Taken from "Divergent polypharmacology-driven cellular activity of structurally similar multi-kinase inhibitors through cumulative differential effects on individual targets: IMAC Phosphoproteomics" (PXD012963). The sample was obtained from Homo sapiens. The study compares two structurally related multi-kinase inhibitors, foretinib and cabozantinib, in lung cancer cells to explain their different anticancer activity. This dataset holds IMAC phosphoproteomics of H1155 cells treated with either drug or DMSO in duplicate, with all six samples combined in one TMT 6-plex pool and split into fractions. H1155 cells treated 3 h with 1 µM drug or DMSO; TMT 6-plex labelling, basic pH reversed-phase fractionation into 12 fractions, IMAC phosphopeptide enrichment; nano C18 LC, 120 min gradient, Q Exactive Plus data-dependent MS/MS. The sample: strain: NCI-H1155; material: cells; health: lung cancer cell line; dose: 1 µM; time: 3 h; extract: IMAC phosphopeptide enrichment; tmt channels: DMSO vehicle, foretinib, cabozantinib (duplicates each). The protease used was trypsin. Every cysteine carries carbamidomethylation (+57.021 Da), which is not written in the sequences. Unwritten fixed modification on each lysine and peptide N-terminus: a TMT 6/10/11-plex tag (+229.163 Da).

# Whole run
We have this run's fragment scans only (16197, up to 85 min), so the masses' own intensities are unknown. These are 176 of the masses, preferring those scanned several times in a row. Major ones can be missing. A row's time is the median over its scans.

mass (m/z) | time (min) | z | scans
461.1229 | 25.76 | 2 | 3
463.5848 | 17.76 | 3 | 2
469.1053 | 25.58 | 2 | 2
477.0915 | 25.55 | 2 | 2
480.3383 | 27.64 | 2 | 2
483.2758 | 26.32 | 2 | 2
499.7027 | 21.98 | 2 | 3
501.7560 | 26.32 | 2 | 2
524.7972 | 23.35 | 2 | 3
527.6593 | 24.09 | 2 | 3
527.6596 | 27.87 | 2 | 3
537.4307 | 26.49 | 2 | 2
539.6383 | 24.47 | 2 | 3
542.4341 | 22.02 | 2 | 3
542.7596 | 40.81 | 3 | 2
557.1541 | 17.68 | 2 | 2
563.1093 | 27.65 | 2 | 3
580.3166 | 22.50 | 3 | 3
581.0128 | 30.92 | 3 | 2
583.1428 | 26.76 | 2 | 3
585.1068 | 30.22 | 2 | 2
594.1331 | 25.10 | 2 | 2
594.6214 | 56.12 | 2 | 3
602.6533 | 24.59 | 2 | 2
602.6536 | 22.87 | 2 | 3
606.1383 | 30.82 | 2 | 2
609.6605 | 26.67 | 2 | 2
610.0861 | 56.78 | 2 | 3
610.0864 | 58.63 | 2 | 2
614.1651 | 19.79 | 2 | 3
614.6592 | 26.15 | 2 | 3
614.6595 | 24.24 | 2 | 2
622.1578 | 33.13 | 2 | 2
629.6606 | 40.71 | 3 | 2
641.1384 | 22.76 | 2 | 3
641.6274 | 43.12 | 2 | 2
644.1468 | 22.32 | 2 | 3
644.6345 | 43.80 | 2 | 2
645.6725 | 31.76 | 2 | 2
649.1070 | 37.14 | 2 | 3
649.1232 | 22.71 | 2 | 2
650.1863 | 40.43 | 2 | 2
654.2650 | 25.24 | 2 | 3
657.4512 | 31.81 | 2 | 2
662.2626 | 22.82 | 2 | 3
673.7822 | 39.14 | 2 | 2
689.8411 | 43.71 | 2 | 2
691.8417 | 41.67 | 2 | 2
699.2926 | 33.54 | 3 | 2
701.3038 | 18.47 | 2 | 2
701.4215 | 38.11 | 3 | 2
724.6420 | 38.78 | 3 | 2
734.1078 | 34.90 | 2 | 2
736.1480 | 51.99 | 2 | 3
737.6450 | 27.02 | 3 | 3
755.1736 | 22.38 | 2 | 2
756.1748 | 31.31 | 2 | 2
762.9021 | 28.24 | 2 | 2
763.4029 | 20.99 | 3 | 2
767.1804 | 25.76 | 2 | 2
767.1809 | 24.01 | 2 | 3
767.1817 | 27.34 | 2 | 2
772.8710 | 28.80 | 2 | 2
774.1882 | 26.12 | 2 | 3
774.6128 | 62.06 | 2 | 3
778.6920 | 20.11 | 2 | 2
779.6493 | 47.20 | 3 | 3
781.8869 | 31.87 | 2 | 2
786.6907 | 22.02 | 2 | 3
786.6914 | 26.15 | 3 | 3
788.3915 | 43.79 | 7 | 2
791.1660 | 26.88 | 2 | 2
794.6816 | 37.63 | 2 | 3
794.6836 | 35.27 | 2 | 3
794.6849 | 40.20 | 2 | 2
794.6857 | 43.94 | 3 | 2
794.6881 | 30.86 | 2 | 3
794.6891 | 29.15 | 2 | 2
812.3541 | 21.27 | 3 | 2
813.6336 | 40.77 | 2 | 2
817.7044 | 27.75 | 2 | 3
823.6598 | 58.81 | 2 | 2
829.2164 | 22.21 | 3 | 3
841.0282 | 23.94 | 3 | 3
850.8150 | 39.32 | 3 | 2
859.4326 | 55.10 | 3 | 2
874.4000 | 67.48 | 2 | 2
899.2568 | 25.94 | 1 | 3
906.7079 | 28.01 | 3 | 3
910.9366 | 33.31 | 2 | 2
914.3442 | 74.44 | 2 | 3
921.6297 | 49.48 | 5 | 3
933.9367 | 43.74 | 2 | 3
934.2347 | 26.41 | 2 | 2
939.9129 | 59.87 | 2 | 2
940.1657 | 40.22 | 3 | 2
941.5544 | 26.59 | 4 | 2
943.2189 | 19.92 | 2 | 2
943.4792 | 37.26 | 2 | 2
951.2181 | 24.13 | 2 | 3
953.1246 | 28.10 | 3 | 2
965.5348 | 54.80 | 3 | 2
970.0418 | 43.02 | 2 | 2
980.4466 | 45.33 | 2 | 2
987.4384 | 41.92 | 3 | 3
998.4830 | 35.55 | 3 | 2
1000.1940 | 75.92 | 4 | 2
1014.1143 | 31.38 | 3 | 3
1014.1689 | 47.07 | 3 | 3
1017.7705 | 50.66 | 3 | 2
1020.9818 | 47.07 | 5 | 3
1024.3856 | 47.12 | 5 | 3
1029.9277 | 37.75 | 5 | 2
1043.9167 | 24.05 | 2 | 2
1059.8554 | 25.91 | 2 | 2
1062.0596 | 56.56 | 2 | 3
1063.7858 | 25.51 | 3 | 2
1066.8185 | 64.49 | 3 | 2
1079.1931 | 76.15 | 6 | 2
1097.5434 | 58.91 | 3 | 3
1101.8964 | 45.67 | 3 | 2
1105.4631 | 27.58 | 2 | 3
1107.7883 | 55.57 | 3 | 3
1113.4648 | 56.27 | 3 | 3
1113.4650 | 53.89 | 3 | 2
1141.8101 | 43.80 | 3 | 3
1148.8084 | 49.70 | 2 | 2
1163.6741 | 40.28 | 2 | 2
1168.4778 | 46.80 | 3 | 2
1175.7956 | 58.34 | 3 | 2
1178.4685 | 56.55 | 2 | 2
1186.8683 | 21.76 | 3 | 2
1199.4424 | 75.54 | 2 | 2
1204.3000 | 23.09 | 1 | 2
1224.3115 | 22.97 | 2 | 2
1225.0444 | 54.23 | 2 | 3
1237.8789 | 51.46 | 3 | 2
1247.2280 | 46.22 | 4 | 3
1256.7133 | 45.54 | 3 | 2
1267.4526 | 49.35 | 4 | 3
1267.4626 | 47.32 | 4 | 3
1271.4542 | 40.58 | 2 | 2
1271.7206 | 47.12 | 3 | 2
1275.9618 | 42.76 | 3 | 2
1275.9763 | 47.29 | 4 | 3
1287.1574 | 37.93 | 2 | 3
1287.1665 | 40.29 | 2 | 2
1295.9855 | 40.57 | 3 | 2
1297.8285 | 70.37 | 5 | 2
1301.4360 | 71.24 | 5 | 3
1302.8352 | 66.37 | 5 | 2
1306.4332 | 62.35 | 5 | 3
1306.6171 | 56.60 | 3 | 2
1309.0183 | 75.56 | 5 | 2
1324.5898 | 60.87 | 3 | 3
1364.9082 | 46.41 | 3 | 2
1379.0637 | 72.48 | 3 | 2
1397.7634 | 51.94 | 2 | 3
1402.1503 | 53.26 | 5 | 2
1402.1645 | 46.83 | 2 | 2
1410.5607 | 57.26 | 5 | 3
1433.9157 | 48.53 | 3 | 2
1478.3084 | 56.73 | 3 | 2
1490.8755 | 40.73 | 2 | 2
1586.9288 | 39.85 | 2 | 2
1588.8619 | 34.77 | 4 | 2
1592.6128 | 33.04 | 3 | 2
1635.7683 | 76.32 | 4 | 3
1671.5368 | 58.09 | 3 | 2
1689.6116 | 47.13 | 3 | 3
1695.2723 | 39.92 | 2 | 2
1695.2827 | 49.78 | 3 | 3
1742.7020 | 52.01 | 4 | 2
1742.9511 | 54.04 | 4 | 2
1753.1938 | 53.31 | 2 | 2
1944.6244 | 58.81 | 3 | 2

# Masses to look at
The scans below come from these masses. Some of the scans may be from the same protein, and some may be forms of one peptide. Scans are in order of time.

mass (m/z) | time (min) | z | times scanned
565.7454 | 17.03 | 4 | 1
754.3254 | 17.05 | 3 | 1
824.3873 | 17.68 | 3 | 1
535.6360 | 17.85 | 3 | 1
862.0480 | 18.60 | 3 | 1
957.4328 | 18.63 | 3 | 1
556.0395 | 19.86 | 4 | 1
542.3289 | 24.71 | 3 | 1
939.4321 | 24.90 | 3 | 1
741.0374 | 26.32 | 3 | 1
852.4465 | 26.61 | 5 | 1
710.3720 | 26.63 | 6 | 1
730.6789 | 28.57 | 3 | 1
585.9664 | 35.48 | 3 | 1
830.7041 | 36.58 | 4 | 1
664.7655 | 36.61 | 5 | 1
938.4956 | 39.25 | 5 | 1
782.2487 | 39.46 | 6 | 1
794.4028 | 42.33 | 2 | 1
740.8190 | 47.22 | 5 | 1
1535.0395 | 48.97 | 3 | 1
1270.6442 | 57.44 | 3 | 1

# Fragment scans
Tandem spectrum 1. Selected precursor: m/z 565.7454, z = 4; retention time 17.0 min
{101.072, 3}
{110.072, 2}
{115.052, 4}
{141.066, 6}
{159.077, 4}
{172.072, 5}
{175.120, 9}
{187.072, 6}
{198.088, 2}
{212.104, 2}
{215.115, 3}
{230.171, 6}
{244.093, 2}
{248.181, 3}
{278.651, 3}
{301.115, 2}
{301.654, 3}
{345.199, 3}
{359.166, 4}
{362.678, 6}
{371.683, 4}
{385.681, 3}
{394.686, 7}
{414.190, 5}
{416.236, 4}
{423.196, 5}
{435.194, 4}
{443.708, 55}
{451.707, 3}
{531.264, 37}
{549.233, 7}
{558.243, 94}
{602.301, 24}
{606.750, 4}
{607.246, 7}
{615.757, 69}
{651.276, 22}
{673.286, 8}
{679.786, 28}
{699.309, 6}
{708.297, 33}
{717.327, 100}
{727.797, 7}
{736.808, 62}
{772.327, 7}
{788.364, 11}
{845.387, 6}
Assignments: {"175.12": "y1", "673.29": "y6", "443.71": "y8++", "558.24": "y11++", "615.76": "y12++", "651.28": "y13++", "679.79": "y14++", "708.30": "y15++", "736.81": "y16++", "772.33": "y17++", "345.20": "b1", "416.24": "b2", "531.26": "b3", "602.30": "b4", "717.33": "b5", "788.36": "b6", "845.39": "b7", "435.19": "y8-NH3++", "549.23": "y11-H2O++", "606.75": "y12-H2O++", "607.25": "y12-NH3++", "727.80": "y16-H2O++", "115.05": "internal GG", "159.08": "internal AD-CO", "172.07": "internal GGG", "187.07": "internal AD", "244.09": "internal DAG", "301.12": "internal DAGG", "110.07": "Imm-H", "230.17": "whole tag"}
Possible identities:
1. DADADAGGGADGGDGRGGHSCR [very high, 99%]
Protein: EKC/KEOPS complex subunit LAGE3 (LAGE3, Q14657)

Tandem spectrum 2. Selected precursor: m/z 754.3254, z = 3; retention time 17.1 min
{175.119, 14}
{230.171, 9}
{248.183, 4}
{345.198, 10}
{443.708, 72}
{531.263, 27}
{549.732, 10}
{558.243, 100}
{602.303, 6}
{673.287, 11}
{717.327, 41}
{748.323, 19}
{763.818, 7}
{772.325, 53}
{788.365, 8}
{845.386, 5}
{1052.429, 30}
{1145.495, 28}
Assignments: {"175.12": "y1", "673.29": "y6", "443.71": "y8++", "558.24": "y11++", "772.33": "y17++", "345.20": "b1", "531.26": "b3", "602.30": "b4", "717.33": "b5", "788.37": "b6", "845.39": "b7", "1145.50": "b11", "549.73": "y11-NH3++", "763.82": "y17-NH3++", "748.32": "precursor-NH3+++", "230.17": "whole tag"}
Possible identities:
1. DADADAGGGADGGDGRGGHSCR selected as M+1 [high, 90%]
Protein: EKC/KEOPS complex subunit LAGE3 (LAGE3, Q14657)

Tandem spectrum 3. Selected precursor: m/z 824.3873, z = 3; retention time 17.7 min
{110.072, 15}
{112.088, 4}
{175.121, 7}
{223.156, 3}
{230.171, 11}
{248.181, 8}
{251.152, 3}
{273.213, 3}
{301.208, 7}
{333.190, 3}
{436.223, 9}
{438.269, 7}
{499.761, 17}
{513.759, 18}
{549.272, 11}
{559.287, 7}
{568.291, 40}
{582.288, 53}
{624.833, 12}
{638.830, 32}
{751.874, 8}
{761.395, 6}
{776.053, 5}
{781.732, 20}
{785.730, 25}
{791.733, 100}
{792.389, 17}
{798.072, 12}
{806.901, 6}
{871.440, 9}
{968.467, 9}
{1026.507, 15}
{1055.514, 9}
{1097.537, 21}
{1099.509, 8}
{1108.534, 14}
Assignments: {"175.12": "y1", "333.19": "y3", "301.21": "b1", "438.27": "b2", "761.40": "b5", "1026.51": "b8", "513.76": "b8++", "582.29": "b9++", "638.83": "b10++", "751.87": "b12++", "1097.54": "y10-H3PO4", "549.27": "y10-H3PO4++", "806.90": "y15-H3PO4++", "968.47": "y18-H3PO4++", "871.44": "b7-H2O", "436.22": "b7-H2O++", "273.21": "a1", "791.73": "precursor-H3PO4+++", "223.16": "internal HL-CO", "251.15": "internal HL", "110.07": "Imm-H", "112.09": "Imm-R-NH3", "230.17": "whole tag"}
Possible identities:
1. AHHGEAGHHLPEPS[Phospho]SRETGR [low, 45%]
2. AHHGEAGHHLPEPSS[Phospho]RETGR [low, 40%]
Too few site-determining ions to place the modification firmly.
Protein: Stanniocalcin-2 (STC2, O76061)

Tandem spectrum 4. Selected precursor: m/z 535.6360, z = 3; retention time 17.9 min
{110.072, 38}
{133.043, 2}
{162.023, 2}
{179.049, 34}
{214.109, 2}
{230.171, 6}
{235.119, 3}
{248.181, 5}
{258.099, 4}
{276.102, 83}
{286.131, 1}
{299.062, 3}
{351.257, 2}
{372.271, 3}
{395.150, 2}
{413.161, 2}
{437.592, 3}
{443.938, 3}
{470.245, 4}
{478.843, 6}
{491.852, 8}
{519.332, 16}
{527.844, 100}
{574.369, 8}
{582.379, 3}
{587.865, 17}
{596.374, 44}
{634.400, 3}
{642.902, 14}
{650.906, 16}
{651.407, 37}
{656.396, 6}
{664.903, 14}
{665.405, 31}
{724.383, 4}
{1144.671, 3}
Assignments: {"179.05": "y1", "276.10": "y2", "413.16": "y3", "372.27": "b2++", "527.84": "b5++", "596.37": "b6++", "664.90": "b7++", "395.15": "y3-H2O", "519.33": "b5-NH3++", "587.87": "b6-NH3++", "656.40": "b7-NH3++", "235.12": "internal HP", "110.07": "Imm-H", "133.04": "Imm-C(cam)", "230.17": "whole tag", "665.41": "b7++ isotope"}
Possible identities:
1. KRVPDHHPC selected as M+1 [very high, 99%]
Protein: T-complex protein 1 subunit beta (CCT2, P78371)

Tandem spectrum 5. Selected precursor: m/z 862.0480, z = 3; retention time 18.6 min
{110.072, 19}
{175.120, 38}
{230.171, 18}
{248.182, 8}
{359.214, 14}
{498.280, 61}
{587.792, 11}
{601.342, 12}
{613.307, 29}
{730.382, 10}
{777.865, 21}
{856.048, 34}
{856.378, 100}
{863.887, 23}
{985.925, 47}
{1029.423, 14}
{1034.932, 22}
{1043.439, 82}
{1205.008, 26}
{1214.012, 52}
Assignments: {"175.12": "y1", "498.28": "y4", "613.31": "y5", "1029.42": "y9", "359.21": "b1", "601.34": "b3", "730.38": "b4", "587.79": "b7++", "777.87": "b10++", "863.89": "b12++", "985.93": "b14++", "1043.44": "b15++", "1205.01": "b18++", "1034.93": "b15-NH3++", "856.05": "precursor-NH3+++", "110.07": "Imm-H", "230.17": "whole tag", "856.38": "precursor-NH3+++ isotope"}
Possible identities:
1. ELEECQRNHEGDEDDSHVR selected as M+1 [very high, 99%]
Protein: E3 ubiquitin-protein ligase CHIP (STUB1, Q9UNE7)

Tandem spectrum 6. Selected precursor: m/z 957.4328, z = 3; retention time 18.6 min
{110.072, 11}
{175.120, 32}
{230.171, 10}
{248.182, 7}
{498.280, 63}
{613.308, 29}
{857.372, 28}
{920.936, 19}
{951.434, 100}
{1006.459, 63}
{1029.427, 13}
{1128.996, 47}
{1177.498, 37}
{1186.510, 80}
Assignments: {"175.12": "y1", "498.28": "y4", "613.31": "y5", "857.37": "y7", "1029.43": "y9", "1177.50": "y19++", "1006.46": "b14++", "110.07": "Imm-H", "230.17": "whole tag"}
Possible identities:
1. ERELEECQRNHEGDEDDSHVR selected as M+2 [moderate, 75%]
2. ERELEECQRN[Deamidated]HEGDEDDSHVR selected as M+1 [very low, 10%]
3. something else [very low, 15%]
A deamidated peptide is hard to tell from a heavier isotope of the unmodified one.
Protein: E3 ubiquitin-protein ligase CHIP (STUB1, Q9UNE7)

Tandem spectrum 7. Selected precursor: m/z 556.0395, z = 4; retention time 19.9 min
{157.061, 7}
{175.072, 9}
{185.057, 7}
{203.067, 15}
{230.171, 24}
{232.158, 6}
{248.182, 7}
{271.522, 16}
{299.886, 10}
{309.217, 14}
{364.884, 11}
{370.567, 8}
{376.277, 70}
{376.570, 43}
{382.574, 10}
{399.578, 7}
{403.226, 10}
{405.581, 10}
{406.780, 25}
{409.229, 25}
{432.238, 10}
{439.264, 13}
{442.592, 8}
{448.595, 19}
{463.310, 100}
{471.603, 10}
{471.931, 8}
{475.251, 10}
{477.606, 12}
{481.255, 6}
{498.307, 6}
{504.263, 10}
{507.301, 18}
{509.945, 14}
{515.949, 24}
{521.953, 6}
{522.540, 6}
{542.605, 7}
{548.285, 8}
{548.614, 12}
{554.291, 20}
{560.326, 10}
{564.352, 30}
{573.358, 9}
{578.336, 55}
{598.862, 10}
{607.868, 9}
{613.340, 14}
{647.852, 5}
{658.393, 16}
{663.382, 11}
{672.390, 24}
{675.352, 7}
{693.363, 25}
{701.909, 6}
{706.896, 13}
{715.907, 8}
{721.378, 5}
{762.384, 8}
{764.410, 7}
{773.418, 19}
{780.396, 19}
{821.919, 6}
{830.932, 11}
Assignments: {"376.28": "y1", "463.31": "y2", "232.16": "y2++", "578.34": "y3", "693.36": "y4", "780.40": "y5", "613.34": "b6++", "409.23": "b6+++", "721.38": "b8++", "481.26": "b8+++", "548.61": "b10+++", "560.33": "y3-H2O", "675.35": "y4-H2O", "762.38": "y5-H2O", "406.78": "b3-H3PO4++", "564.35": "b6-H3PO4++", "607.87": "b7-H3PO4++", "647.85": "b7-H2O++", "672.39": "b8-H3PO4++", "715.91": "b9-H3PO4++", "773.42": "b10-H3PO4++", "830.93": "b11-H3PO4++", "175.07": "internal SD-CO", "185.06": "internal SD-H2O", "203.07": "internal SD", "230.17": "whole tag"}
Possible identities:
1. RKS[Phospho]LSDSESDDSK [high, 85%]
2. RKSLS[Phospho]DSESDDSK [very low, 10%]
Too few site-determining ions to place the modification firmly.
Protein: Chromobox protein homolog 3 (CBX3, Q13185)

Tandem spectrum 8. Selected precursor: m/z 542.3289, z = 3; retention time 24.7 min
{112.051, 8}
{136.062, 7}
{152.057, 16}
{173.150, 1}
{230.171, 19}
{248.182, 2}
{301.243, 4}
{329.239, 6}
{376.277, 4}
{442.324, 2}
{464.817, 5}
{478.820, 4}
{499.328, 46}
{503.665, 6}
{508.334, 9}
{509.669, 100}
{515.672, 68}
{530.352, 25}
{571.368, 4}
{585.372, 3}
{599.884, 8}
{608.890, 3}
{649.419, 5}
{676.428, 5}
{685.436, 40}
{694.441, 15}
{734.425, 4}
Assignments: {"376.28": "y1", "530.35": "y3", "329.24": "b1", "442.32": "b2", "571.37": "b3", "464.82": "b4++", "478.82": "y5-H3PO4++", "599.88": "y7-H3PO4++", "499.33": "b5-H3PO4++", "301.24": "a1", "509.67": "precursor-H3PO4+++", "230.17": "whole tag"}
Possible identities:
1. VLEKS[Phospho]PGK [very high, 99%]
Protein: Methyl-CpG-binding protein 2 (MECP2, P51608)

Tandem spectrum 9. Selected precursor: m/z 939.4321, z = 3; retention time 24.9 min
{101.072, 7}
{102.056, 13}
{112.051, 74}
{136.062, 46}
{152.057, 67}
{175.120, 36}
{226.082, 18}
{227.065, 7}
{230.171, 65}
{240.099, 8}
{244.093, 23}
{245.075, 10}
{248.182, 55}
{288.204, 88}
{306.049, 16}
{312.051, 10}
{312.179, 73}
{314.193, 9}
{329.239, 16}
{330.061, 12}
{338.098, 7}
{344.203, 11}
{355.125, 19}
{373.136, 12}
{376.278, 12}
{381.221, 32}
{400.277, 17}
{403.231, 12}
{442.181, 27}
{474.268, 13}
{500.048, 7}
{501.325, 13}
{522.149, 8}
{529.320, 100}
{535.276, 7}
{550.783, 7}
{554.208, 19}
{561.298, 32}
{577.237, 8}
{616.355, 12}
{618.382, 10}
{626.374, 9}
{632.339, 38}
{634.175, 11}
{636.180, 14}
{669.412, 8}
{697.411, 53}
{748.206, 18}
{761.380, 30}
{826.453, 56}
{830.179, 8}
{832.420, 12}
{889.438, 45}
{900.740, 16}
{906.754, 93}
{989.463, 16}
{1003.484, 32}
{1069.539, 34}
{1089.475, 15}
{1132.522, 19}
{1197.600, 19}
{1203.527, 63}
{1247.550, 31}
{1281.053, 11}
Assignments: {"175.12": "y1", "288.20": "y2", "403.23": "y3", "474.27": "y4", "561.30": "y5", "632.34": "y6", "761.38": "y7", "832.42": "y8", "889.44": "y9", "1003.48": "y10", "1132.52": "y11", "1247.55": "y12", "329.24": "b1", "400.28": "b2", "529.32": "b3", "626.37": "b4", "697.41": "b5", "826.45": "b6", "1069.54": "b8", "1197.60": "b9", "501.33": "a3", "669.41": "a5", "226.08": "internal EN-H2O", "227.07": "internal DE-H2O", "244.09": "internal EN", "245.08": "internal DE", "355.13": "internal ENE-H2O", "373.14": "internal ENE", "101.07": "Imm-Q", "102.06": "Imm-E", "230.17": "whole tag"}
Possible identities:
1. VAEPAENEQDEQDENGAEASADLR [very high, 99%]
Protein: Moesin (MSN, P26038)

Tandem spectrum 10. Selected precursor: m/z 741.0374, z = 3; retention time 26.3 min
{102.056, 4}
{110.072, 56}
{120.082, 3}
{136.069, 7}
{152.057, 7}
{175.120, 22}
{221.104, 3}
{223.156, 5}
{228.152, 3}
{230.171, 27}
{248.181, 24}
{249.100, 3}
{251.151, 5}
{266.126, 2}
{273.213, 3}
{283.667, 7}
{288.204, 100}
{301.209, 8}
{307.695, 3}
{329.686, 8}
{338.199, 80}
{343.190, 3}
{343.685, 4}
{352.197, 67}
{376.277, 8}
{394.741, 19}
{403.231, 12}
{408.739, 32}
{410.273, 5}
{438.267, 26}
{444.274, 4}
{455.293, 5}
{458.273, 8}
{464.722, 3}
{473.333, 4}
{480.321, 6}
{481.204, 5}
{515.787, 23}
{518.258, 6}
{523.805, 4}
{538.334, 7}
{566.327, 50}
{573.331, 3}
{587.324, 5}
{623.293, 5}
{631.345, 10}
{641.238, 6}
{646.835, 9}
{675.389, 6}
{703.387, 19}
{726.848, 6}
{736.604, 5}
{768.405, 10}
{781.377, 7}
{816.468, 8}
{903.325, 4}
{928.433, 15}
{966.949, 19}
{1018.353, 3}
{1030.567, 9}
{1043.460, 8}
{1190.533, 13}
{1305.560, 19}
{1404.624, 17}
Assignments: {"175.12": "y1", "288.20": "y2", "403.23": "y3", "518.26": "y4", "631.35": "y5", "768.41": "y6", "928.43": "y7", "464.72": "y7++", "1043.46": "y8", "1190.53": "y9", "1305.56": "y10", "1404.62": "y11", "301.21": "b1", "438.27": "b2", "566.33": "b3", "283.67": "b3++", "703.39": "b4", "352.20": "b4++", "816.47": "b5", "408.74": "b5++", "458.27": "b6++", "1030.57": "b7", "515.79": "b7++", "646.84": "b9++", "726.85": "b10++", "966.95": "b14++", "343.19": "b4-H2O++", "343.69": "b4-NH3++", "273.21": "a1", "410.27": "a2", "538.33": "a3", "675.39": "a4", "223.16": "internal HL-CO", "251.15": "internal HL", "266.13": "internal HQ", "481.20": "internal HLDD", "110.07": "Imm-H", "120.08": "Imm-F", "230.17": "whole tag"}
Possible identities:
1. AHQHLVDFDCHLDDIR selected as M+1 [very high, 99%]
Protein: ER membrane protein complex subunit 9 (EMC9, Q9Y3B6)

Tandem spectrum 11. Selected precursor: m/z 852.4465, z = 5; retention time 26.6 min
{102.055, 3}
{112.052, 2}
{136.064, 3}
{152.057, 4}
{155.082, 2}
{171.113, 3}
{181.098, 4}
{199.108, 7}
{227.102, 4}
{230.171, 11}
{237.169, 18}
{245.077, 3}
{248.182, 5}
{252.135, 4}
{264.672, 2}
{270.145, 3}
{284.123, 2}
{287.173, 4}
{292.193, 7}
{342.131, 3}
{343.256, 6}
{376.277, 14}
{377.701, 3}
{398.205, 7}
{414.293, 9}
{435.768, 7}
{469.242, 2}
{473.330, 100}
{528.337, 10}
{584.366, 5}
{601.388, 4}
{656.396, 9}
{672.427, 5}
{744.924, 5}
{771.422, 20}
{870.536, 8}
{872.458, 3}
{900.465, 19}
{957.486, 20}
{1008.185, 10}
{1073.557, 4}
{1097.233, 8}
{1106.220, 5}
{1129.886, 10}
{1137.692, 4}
Assignments: {"376.28": "y1", "473.33": "y2", "237.17": "y2++", "601.39": "y3", "672.43": "y4", "870.54": "y6", "435.77": "y6++", "1137.69": "y9", "343.26": "b1", "414.29": "b2", "528.34": "b3", "656.40": "b4", "771.42": "b5", "900.47": "b6", "957.49": "b7", "1106.22": "b23+++", "1129.89": "b24+++", "584.37": "y3-NH3", "155.08": "internal GP", "171.11": "internal VA", "181.10": "internal PT-H2O", "199.11": "internal PT", "227.10": "internal PE", "245.08": "internal DE", "252.14": "internal APT-H2O", "270.15": "internal APT", "284.12": "internal EGP", "342.13": "internal PED", "398.21": "internal PTAQ", "102.06": "Imm-E", "230.17": "whole tag"}
Possible identities:
1. LANQDEGPEDEEDEVPKKQNS[Phospho]PVAPTAQPK selected as M+1 [moderate, 75%]
2. LANQDEGPEDEEDEVPKKQN[Deamidated]S[Phospho]PVAPTAQPK [very low, 10%]
3. something else [very low, 15%]
A deamidated peptide is hard to tell from a heavier isotope of the unmodified one.
Protein: Coiled-coil and C2 domain-containing protein 1A (CC2D1A, Q6P1N0)

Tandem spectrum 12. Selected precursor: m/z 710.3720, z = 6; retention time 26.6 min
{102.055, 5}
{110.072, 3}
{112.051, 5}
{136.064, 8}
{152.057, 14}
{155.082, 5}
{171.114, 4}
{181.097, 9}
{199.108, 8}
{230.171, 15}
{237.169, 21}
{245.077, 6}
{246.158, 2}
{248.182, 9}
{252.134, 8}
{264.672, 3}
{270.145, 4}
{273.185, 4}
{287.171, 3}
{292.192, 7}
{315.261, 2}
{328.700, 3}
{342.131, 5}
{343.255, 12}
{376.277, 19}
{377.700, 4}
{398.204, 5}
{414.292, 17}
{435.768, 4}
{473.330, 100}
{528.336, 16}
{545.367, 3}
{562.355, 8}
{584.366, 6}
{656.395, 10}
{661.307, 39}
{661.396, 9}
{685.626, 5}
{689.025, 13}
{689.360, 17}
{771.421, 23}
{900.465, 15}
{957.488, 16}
Assignments: {"376.28": "y1", "473.33": "y2", "237.17": "y2++", "435.77": "y6++", "343.26": "b1", "414.29": "b2", "528.34": "b3", "656.40": "b4", "771.42": "b5", "900.47": "b6", "957.49": "b7", "584.37": "y3-NH3", "315.26": "a1", "155.08": "internal GP", "171.11": "internal VA", "181.10": "internal PT-H2O", "199.11": "internal PT", "245.08": "internal DE", "252.13": "internal APT-H2O", "270.15": "internal APT", "342.13": "internal PED", "398.20": "internal PTAQ", "102.06": "Imm-E", "230.17": "whole tag"}
Possible identities:
1. LANQDEGPEDEEDEVPKKQNS[Phospho]PVAPTAQPK [high, 85%]
2. something else [very low, 15%]
Protein: Coiled-coil and C2 domain-containing protein 1A (CC2D1A, Q6P1N0)

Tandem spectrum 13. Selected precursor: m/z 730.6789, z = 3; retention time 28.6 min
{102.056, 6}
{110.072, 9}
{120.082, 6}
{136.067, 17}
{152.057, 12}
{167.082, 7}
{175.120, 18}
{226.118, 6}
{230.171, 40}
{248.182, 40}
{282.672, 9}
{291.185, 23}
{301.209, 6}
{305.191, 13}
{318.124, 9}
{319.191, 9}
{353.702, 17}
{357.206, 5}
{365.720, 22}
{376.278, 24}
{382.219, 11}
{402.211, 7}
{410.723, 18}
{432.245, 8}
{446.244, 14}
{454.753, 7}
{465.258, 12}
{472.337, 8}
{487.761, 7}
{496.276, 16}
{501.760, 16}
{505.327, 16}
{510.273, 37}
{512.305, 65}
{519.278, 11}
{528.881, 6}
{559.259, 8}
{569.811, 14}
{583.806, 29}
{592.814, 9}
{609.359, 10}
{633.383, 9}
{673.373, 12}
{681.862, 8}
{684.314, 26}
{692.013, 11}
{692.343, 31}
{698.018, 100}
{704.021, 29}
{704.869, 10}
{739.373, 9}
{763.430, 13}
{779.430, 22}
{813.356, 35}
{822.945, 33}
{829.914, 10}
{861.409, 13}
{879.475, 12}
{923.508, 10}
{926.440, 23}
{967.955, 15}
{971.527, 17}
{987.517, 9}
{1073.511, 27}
Assignments: {"175.12": "y1", "684.31": "y5", "813.36": "y6", "926.44": "y7", "1073.51": "y8", "319.19": "b3++", "559.26": "b7++", "318.12": "y2-NH3", "353.70": "b4-H3PO4++", "410.72": "b5-H3PO4++", "446.24": "b6-H3PO4++", "510.27": "b7-H3PO4++", "583.81": "b8-H3PO4++", "704.87": "b10-H3PO4++", "829.91": "b12-H3PO4++", "698.02": "precursor-H3PO4+++", "102.06": "Imm-E", "110.07": "Imm-H", "120.08": "Imm-F", "230.17": "whole tag"}
Possible identities:
1. RNHS[Phospho]NAQFIESYVCR [very high, 99%]
Protein: Lysine-specific demethylase 5C (KDM5C, P41229)

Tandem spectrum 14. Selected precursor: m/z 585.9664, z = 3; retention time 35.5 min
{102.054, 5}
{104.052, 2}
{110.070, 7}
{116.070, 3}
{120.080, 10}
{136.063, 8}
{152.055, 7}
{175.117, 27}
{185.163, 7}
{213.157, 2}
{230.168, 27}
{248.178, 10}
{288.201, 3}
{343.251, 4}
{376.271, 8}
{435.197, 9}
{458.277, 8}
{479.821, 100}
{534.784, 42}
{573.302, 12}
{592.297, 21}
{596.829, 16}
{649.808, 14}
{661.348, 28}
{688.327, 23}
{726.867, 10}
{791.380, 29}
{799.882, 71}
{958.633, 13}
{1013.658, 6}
Assignments: {"175.12": "y1", "435.20": "y3", "534.78": "y6++", "592.30": "y7++", "649.81": "y8++", "343.25": "b1", "458.28": "b2", "573.30": "b3", "688.33": "b4", "596.83": "b6++", "661.35": "b7++", "726.87": "b8++", "102.05": "Imm-E", "104.05": "Imm-M", "120.08": "Imm-F", "230.17": "whole tag"}
Possible identities:
1. LDDDFKEMER [very high, 99%]
Protein: Endophilin-A1 (SH3GL2, Q99962)

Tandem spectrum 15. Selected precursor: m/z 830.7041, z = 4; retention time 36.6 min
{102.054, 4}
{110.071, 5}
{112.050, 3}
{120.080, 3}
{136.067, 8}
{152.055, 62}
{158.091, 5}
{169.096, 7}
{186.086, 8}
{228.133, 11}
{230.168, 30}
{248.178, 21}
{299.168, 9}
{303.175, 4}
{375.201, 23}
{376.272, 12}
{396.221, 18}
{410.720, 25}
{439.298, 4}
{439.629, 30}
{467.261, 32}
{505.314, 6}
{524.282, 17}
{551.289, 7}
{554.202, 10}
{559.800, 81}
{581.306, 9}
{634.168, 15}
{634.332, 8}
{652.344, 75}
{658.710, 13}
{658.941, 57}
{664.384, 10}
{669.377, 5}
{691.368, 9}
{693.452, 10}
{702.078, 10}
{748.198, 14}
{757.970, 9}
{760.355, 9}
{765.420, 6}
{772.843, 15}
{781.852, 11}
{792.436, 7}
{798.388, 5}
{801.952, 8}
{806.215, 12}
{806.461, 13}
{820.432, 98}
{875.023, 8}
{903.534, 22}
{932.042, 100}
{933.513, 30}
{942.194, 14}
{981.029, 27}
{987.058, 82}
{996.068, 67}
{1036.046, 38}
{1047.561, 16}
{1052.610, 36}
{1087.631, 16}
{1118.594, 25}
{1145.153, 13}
Assignments: {"376.27": "y1", "505.31": "y2", "658.94": "y5++", "439.63": "y5+++", "981.03": "y11++", "581.31": "b3", "652.34": "b4", "820.43": "b6", "933.51": "b7", "1047.56": "b8", "1118.59": "b9", "693.45": "y6-H3PO4++", "757.97": "y7-H3PO4++", "875.02": "y9-H3PO4++", "903.53": "y10-H3PO4++", "932.04": "y11-H3PO4++", "996.07": "y12-H3PO4++", "1036.05": "y12-H2O++", "1052.61": "y13-H3PO4++", "1145.15": "y15-H3PO4++", "634.33": "b4-H2O", "792.44": "a6", "158.09": "internal NA-CO", "169.10": "internal AP", "186.09": "internal NA", "228.13": "internal IN", "299.17": "internal AIN", "396.22": "internal PAIN", "102.05": "Imm-E", "120.08": "Imm-F", "230.17": "whole tag"}
Possible identities:
1. TYSAPAINAIQGGSFES[Phospho]PKKEK [very high, 98%]
Protein: Oxysterol-binding protein-related protein 3 (OSBPL3, Q9H4L5)

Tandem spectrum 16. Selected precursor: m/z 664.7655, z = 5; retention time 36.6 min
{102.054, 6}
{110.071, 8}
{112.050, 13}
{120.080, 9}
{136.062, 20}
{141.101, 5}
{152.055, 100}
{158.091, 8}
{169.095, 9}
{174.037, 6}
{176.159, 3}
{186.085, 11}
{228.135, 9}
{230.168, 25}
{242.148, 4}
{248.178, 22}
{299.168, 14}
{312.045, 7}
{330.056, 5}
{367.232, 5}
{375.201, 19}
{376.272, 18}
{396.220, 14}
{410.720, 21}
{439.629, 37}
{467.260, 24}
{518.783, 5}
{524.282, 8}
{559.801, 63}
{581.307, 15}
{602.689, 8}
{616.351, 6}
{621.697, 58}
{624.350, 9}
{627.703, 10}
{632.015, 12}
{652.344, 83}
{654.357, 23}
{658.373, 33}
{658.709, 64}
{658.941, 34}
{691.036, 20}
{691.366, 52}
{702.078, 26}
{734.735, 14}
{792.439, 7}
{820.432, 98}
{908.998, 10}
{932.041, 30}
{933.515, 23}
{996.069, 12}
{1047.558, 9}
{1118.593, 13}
The same neutral mass as scan 15, in a different charge state and at about the same time. Recurring here: scan 15's b4, b6, b7, b8, b9, y1, y5++ and y5+++.
Assignments: {"376.27": "y1", "658.94": "y5++", "439.63": "y5+++", "654.36": "y11+++", "734.74": "y13+++", "581.31": "b3", "652.34": "b4", "820.43": "b6", "933.52": "b7", "1047.56": "b8", "1118.59": "b9", "932.04": "y11-H3PO4++", "996.07": "y12-H3PO4++", "624.35": "a4", "792.44": "a6", "299.17": "internal AIN", "396.22": "internal PAIN", "467.26": "internal PAINA", "102.05": "Imm-E", "120.08": "Imm-F", "230.17": "whole tag"}
Possible identities:
1. TYSAPAINAIQGGSFES[Phospho]PKKEK [moderate, 80%]
2. TYSAPAINAIQGGS[Phospho]FESPKKEK [very low, 20%]
Too few site-determining ions to place the modification firmly.
Protein: Oxysterol-binding protein-related protein 3 (OSBPL3, Q9H4L5)

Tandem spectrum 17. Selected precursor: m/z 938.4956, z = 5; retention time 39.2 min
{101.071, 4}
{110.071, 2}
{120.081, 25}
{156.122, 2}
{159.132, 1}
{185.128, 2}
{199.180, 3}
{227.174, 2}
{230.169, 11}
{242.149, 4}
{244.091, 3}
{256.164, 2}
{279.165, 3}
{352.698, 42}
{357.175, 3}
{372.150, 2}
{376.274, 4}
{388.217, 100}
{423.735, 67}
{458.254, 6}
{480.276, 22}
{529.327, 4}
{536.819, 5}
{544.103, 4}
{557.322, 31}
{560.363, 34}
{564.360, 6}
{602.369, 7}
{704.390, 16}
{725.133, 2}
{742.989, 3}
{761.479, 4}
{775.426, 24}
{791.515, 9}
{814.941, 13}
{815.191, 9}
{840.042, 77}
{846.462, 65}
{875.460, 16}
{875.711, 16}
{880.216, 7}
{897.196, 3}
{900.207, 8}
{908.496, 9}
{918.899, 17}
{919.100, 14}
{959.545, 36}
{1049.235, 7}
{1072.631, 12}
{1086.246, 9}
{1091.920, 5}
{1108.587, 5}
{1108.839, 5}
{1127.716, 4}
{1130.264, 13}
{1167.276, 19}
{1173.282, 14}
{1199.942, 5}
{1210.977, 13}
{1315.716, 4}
Assignments: {"376.27": "y1", "602.37": "y3", "1127.72": "y6", "564.36": "y6++", "742.99": "y7++", "791.52": "y8++", "840.04": "y9++", "560.36": "y9+++", "725.13": "y11+++", "897.20": "y15+++", "458.25": "b3", "557.32": "b4", "704.39": "b5", "775.43": "b6", "846.46": "b7", "959.55": "b8", "1072.63": "b9", "1315.72": "b11", "529.33": "a4", "185.13": "internal AL", "199.18": "internal LI-CO", "227.17": "internal LI", "242.15": "internal IQ", "244.09": "internal QD", "256.16": "internal AAL", "357.18": "internal IQD", "372.15": "internal QDQ", "101.07": "Imm-Q", "110.07": "Imm-H", "120.08": "Imm-F", "230.17": "whole tag"}
Possible identities:
1. GGNVFAALIQDQS[Phospho]EEEEEEEKHPPKPAKPEK selected as M+2 [high, 85%]
2. GGNVFAALIQDQ[Deamidated]S[Phospho]EEEEEEEKHPPKPAKPEK selected as M+1 [very low, 15%]
A deamidated peptide is hard to tell from a heavier isotope of the unmodified one.
Protein: ATP-binding cassette sub-family F member 1 (ABCF1, Q8NE71)

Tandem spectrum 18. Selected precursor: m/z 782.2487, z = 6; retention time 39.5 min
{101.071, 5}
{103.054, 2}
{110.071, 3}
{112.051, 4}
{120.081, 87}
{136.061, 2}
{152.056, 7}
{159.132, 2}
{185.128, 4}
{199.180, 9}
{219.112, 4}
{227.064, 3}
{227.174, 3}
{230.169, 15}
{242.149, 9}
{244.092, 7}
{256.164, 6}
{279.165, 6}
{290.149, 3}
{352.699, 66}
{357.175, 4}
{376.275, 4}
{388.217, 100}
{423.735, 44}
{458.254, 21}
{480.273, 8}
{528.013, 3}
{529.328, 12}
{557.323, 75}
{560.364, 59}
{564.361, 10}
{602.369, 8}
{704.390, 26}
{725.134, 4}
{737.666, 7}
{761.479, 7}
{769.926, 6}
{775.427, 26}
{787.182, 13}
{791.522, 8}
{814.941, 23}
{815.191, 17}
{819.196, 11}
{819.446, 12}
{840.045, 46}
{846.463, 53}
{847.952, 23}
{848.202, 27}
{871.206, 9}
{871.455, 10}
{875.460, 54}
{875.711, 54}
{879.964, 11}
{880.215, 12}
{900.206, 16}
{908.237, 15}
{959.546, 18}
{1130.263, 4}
Assignments: {"376.28": "y1", "602.37": "y3", "564.36": "y6++", "791.52": "y8++", "528.01": "y8+++", "840.05": "y9++", "560.36": "y9+++", "725.13": "y11+++", "458.25": "b3", "557.32": "b4", "704.39": "b5", "775.43": "b6", "846.46": "b7", "959.55": "b8", "529.33": "a4", "185.13": "internal AL", "199.18": "internal LI-CO", "219.11": "internal FA", "227.17": "internal LI", "242.15": "internal IQ", "244.09": "internal QD", "256.16": "internal AAL", "290.15": "internal FAA", "357.18": "internal IQD", "101.07": "Imm-Q", "110.07": "Imm-H", "120.08": "Imm-F", "230.17": "whole tag"}
Possible identities:
1. GGNVFAALIQDQS[Phospho]EEEEEEEKHPPKPAKPEK selected as M+2 [moderate, 70%]
2. GGNVFAALIQDQ[Deamidated]S[Phospho]EEEEEEEKHPPKPAKPEK selected as M+1 [very low, 10%]
3. GGNVFAALIQ[Deamidated]DQS[Phospho]EEEEEEEKHPPKPAKPEK selected as M+1 [very low, 10%]
A deamidated peptide is hard to tell from a heavier isotope of the unmodified one.
Protein: ATP-binding cassette sub-family F member 1 (ABCF1, Q8NE71)

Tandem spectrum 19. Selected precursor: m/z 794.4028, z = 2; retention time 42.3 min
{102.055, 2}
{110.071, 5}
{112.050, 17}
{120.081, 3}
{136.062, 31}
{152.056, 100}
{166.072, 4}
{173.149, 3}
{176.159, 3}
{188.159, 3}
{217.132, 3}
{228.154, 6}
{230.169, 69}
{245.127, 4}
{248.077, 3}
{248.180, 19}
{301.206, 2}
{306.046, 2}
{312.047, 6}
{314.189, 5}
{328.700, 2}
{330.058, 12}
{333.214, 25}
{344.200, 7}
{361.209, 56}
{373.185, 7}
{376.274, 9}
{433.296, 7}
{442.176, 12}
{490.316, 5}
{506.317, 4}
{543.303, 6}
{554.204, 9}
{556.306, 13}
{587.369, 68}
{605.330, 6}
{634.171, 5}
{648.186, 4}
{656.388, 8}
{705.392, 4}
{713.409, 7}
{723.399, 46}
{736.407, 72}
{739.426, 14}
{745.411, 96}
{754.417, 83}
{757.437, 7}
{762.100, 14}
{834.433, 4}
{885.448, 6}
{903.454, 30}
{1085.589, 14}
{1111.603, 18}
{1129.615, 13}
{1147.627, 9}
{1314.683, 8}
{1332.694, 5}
Assignments: {"376.27": "y1", "433.30": "y2", "490.32": "y3", "587.37": "y4", "361.21": "b1", "605.33": "b3", "834.43": "b5", "656.39": "y5-H3PO4", "328.70": "y5-H3PO4++", "757.44": "y6-H3PO4", "1129.62": "y9-H3PO4", "903.45": "b6-H3PO4", "333.21": "a1", "745.41": "precursor-H3PO4++", "373.19": "internal PFQ", "120.08": "Imm-F", "230.17": "whole tag"}
Possible identities:
1. MPFQTS[Phospho]PGGK [very high, 99%]
Protein: Methyl-CpG-binding protein 2 (MECP2, P51608)

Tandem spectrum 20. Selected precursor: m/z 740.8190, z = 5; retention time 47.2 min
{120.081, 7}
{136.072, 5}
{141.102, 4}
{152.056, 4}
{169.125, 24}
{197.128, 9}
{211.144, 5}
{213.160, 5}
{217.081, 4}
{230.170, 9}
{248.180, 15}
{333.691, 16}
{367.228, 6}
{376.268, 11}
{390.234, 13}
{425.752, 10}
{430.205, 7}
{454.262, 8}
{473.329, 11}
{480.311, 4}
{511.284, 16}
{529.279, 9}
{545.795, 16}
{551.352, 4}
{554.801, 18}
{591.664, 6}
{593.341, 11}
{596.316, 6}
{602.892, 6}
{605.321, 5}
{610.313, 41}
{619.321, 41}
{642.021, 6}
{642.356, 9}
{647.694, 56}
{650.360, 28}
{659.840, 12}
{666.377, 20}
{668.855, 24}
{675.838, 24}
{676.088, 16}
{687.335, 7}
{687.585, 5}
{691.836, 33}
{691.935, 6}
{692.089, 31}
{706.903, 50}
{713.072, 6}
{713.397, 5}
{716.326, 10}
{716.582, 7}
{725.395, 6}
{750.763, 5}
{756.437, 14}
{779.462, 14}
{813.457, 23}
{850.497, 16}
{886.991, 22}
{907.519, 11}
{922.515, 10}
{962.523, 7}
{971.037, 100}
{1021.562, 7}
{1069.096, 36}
Assignments: {"551.35": "b3", "666.38": "b4", "333.69": "b4++", "779.46": "b5", "390.23": "b5++", "850.50": "b6", "425.75": "b6++", "907.52": "b7", "454.26": "b7++", "687.34": "b11++", "120.08": "Imm-F", "230.17": "whole tag"}
Possible identities:
1. AHLDIAGS[Phospho]LEGHLRFLKNIILPVYDK [very low, 30%]
2. AHLDIAGSLEGHLRFLKNIILPVY[Phospho]DK [very low, 25%]
3. something else [low, 45%]
Too few site-determining ions to place the modification firmly.
Protein: Apolipoprotein B-100 (APOB, P04114), if the peptide is right

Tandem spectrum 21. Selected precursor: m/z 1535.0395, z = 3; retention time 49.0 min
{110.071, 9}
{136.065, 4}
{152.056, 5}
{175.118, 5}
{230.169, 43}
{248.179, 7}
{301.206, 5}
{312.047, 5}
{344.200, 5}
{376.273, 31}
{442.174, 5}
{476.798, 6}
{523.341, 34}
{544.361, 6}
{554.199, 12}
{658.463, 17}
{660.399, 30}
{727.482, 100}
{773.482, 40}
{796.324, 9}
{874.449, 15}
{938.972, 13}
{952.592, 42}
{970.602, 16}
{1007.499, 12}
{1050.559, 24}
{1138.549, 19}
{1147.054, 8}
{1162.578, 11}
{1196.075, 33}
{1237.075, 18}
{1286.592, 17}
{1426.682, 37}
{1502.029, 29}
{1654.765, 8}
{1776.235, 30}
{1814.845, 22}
Assignments: {"376.27": "y1", "523.34": "y2", "660.40": "y3", "773.48": "y4", "1162.58": "y7", "1426.68": "y9", "1814.85": "y12", "301.21": "b1", "658.46": "b2", "1050.56": "b5", "1237.08": "y18-H2O++", "727.48": "b3-H3PO4", "952.59": "b5-H3PO4", "476.80": "b5-H3PO4++", "938.97": "b13-H3PO4++", "1138.55": "b16-H3PO4++", "1196.08": "b17-H3PO4++", "110.07": "Imm-H", "230.17": "whole tag"}
Possible identities:
1. AKS[Phospho]PQPPVEEEDEHFDDTVVCLDTYNCDLHFK selected as M+1 [high, 90%]
Protein: Heterogeneous nuclear ribonucleoprotein U (HNRNPU, Q00839)

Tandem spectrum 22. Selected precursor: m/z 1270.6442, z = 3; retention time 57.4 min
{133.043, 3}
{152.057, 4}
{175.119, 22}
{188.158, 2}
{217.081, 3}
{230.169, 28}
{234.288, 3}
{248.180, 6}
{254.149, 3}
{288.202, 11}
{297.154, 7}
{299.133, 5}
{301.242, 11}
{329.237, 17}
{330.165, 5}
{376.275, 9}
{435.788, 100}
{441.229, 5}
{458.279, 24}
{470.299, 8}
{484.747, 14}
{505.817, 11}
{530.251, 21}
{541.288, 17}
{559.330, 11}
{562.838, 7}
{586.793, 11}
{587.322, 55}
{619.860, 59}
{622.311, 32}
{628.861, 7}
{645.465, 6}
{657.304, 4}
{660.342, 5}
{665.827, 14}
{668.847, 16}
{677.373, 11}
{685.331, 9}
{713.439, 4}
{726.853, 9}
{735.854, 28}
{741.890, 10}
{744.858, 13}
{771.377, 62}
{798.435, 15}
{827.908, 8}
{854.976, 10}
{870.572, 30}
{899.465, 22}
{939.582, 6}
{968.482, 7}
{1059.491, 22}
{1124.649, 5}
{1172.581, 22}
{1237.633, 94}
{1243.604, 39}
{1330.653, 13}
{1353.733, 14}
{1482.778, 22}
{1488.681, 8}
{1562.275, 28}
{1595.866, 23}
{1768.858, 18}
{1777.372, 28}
Assignments: {"175.12": "y1", "288.20": "y2", "645.47": "y3", "870.57": "y5", "435.79": "y5++", "668.85": "y9++", "329.24": "b1", "458.28": "b2", "587.32": "b3", "899.47": "b6", "1059.49": "b7", "1172.58": "b8", "1243.60": "b9", "1330.65": "b10", "939.58": "y6-H3PO4", "470.30": "y6-H3PO4++", "505.82": "y7-H3PO4++", "562.84": "y8-H3PO4++", "619.86": "y9-H3PO4++", "660.34": "y9-NH3++", "1353.73": "y10-H3PO4", "677.37": "y10-H3PO4++", "1482.78": "y11-H3PO4", "741.89": "y11-H3PO4++", "1595.87": "y12-H3PO4", "798.44": "y12-H3PO4++", "854.98": "y13-H3PO4++", "301.24": "a1", "559.33": "a3", "217.08": "internal SE", "330.17": "internal ISE", "657.30": "internal PSQCLA", "133.04": "Imm-C(cam)", "230.17": "whole tag"}
Possible identities:
1. VEEPSQCLASGTAISELIIEDNNAS[Phospho]PQKLR selected as M+2 [very high, 99%]
Protein: Telomere-associated protein RIF1 (RIF1, Q5UIP0)

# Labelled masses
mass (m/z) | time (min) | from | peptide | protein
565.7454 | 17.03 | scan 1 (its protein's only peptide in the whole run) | DADADAGGGADGGDGRGGHSCR | LAGE3 (rests on one peptide)
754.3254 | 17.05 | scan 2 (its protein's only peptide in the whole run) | DADADAGGGADGGDGRGGHSCR selected as M+1 | LAGE3 (rests on one peptide)
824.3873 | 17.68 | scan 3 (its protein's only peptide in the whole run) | AHHGEAGHHLPEPS[Phospho]SRETGR (site uncertain) | STC2 (rests on one peptide)
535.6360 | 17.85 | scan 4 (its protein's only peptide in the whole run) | KRVPDHHPC selected as M+1 | CCT2 (rests on one peptide)
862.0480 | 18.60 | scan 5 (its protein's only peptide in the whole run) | ELEECQRNHEGDEDDSHVR selected as M+1 | STUB1 (rests on one peptide)
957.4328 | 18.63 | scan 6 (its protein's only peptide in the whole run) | ERELEECQRNHEGDEDDSHVR selected as M+2 (uncertain) | STUB1 (rests on one peptide)
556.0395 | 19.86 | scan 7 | RKS[Phospho]LSDSESDDSK (site uncertain) | CBX3
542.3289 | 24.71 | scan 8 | VLEKS[Phospho]PGK | MECP2
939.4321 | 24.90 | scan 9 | VAEPAENEQDEQDENGAEASADLR | MSN
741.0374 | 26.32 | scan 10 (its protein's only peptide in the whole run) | AHQHLVDFDCHLDDIR selected as M+1 | EMC9 (rests on one peptide)
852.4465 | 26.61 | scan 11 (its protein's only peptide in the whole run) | LANQDEGPEDEEDEVPKKQNS[Phospho]PVAPTAQPK selected as M+1 (uncertain) | CC2D1A (rests on one peptide)
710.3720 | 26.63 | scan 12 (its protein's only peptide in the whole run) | LANQDEGPEDEEDEVPKKQNS[Phospho]PVAPTAQPK | CC2D1A (rests on one peptide)
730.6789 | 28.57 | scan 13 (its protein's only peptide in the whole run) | RNHS[Phospho]NAQFIESYVCR | KDM5C (rests on one peptide)
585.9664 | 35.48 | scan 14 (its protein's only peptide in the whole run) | LDDDFKEMER | SH3GL2 (rests on one peptide)
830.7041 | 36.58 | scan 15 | TYSAPAINAIQGGSFES[Phospho]PKKEK | OSBPL3
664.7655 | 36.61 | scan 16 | TYSAPAINAIQGGSFES[Phospho]PKKEK (site uncertain) | OSBPL3
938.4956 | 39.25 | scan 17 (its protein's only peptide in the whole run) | GGNVFAALIQDQS[Phospho]EEEEEEEKHPPKPAKPEK selected as M+2 | ABCF1 (rests on one peptide)
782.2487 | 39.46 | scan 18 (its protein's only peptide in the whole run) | GGNVFAALIQDQS[Phospho]EEEEEEEKHPPKPAKPEK selected as M+2 (uncertain) | ABCF1 (rests on one peptide)
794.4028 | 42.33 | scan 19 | MPFQTS[Phospho]PGGK | MECP2
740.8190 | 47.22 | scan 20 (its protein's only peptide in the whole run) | AHLDIAGS[Phospho]LEGHLRFLKNIILPVYDK (only a guess) | APOB, if the peptide is right (rests on one peptide)
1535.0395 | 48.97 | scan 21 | AKS[Phospho]PQPPVEEEDEHFDDTVVCLDTYNCDLHFK selected as M+1 | HNRNPU
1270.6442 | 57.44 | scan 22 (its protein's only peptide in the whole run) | VEEPSQCLASGTAISELIIEDNNAS[Phospho]PQKLR selected as M+2 | RIF1 (rests on one peptide)

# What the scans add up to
- Scans 5 and 6: 2 peptides of E3 ubiquitin-protein ligase CHIP (STUB1, Q9UNE7). These scans cover residues 174-194 of its 303 residues.
- Scans 8 and 19: 2 peptides of Methyl-CpG-binding protein 2 (MECP2, P51608). These scans cover residues 212-219 and 224-233 of its 486 residues.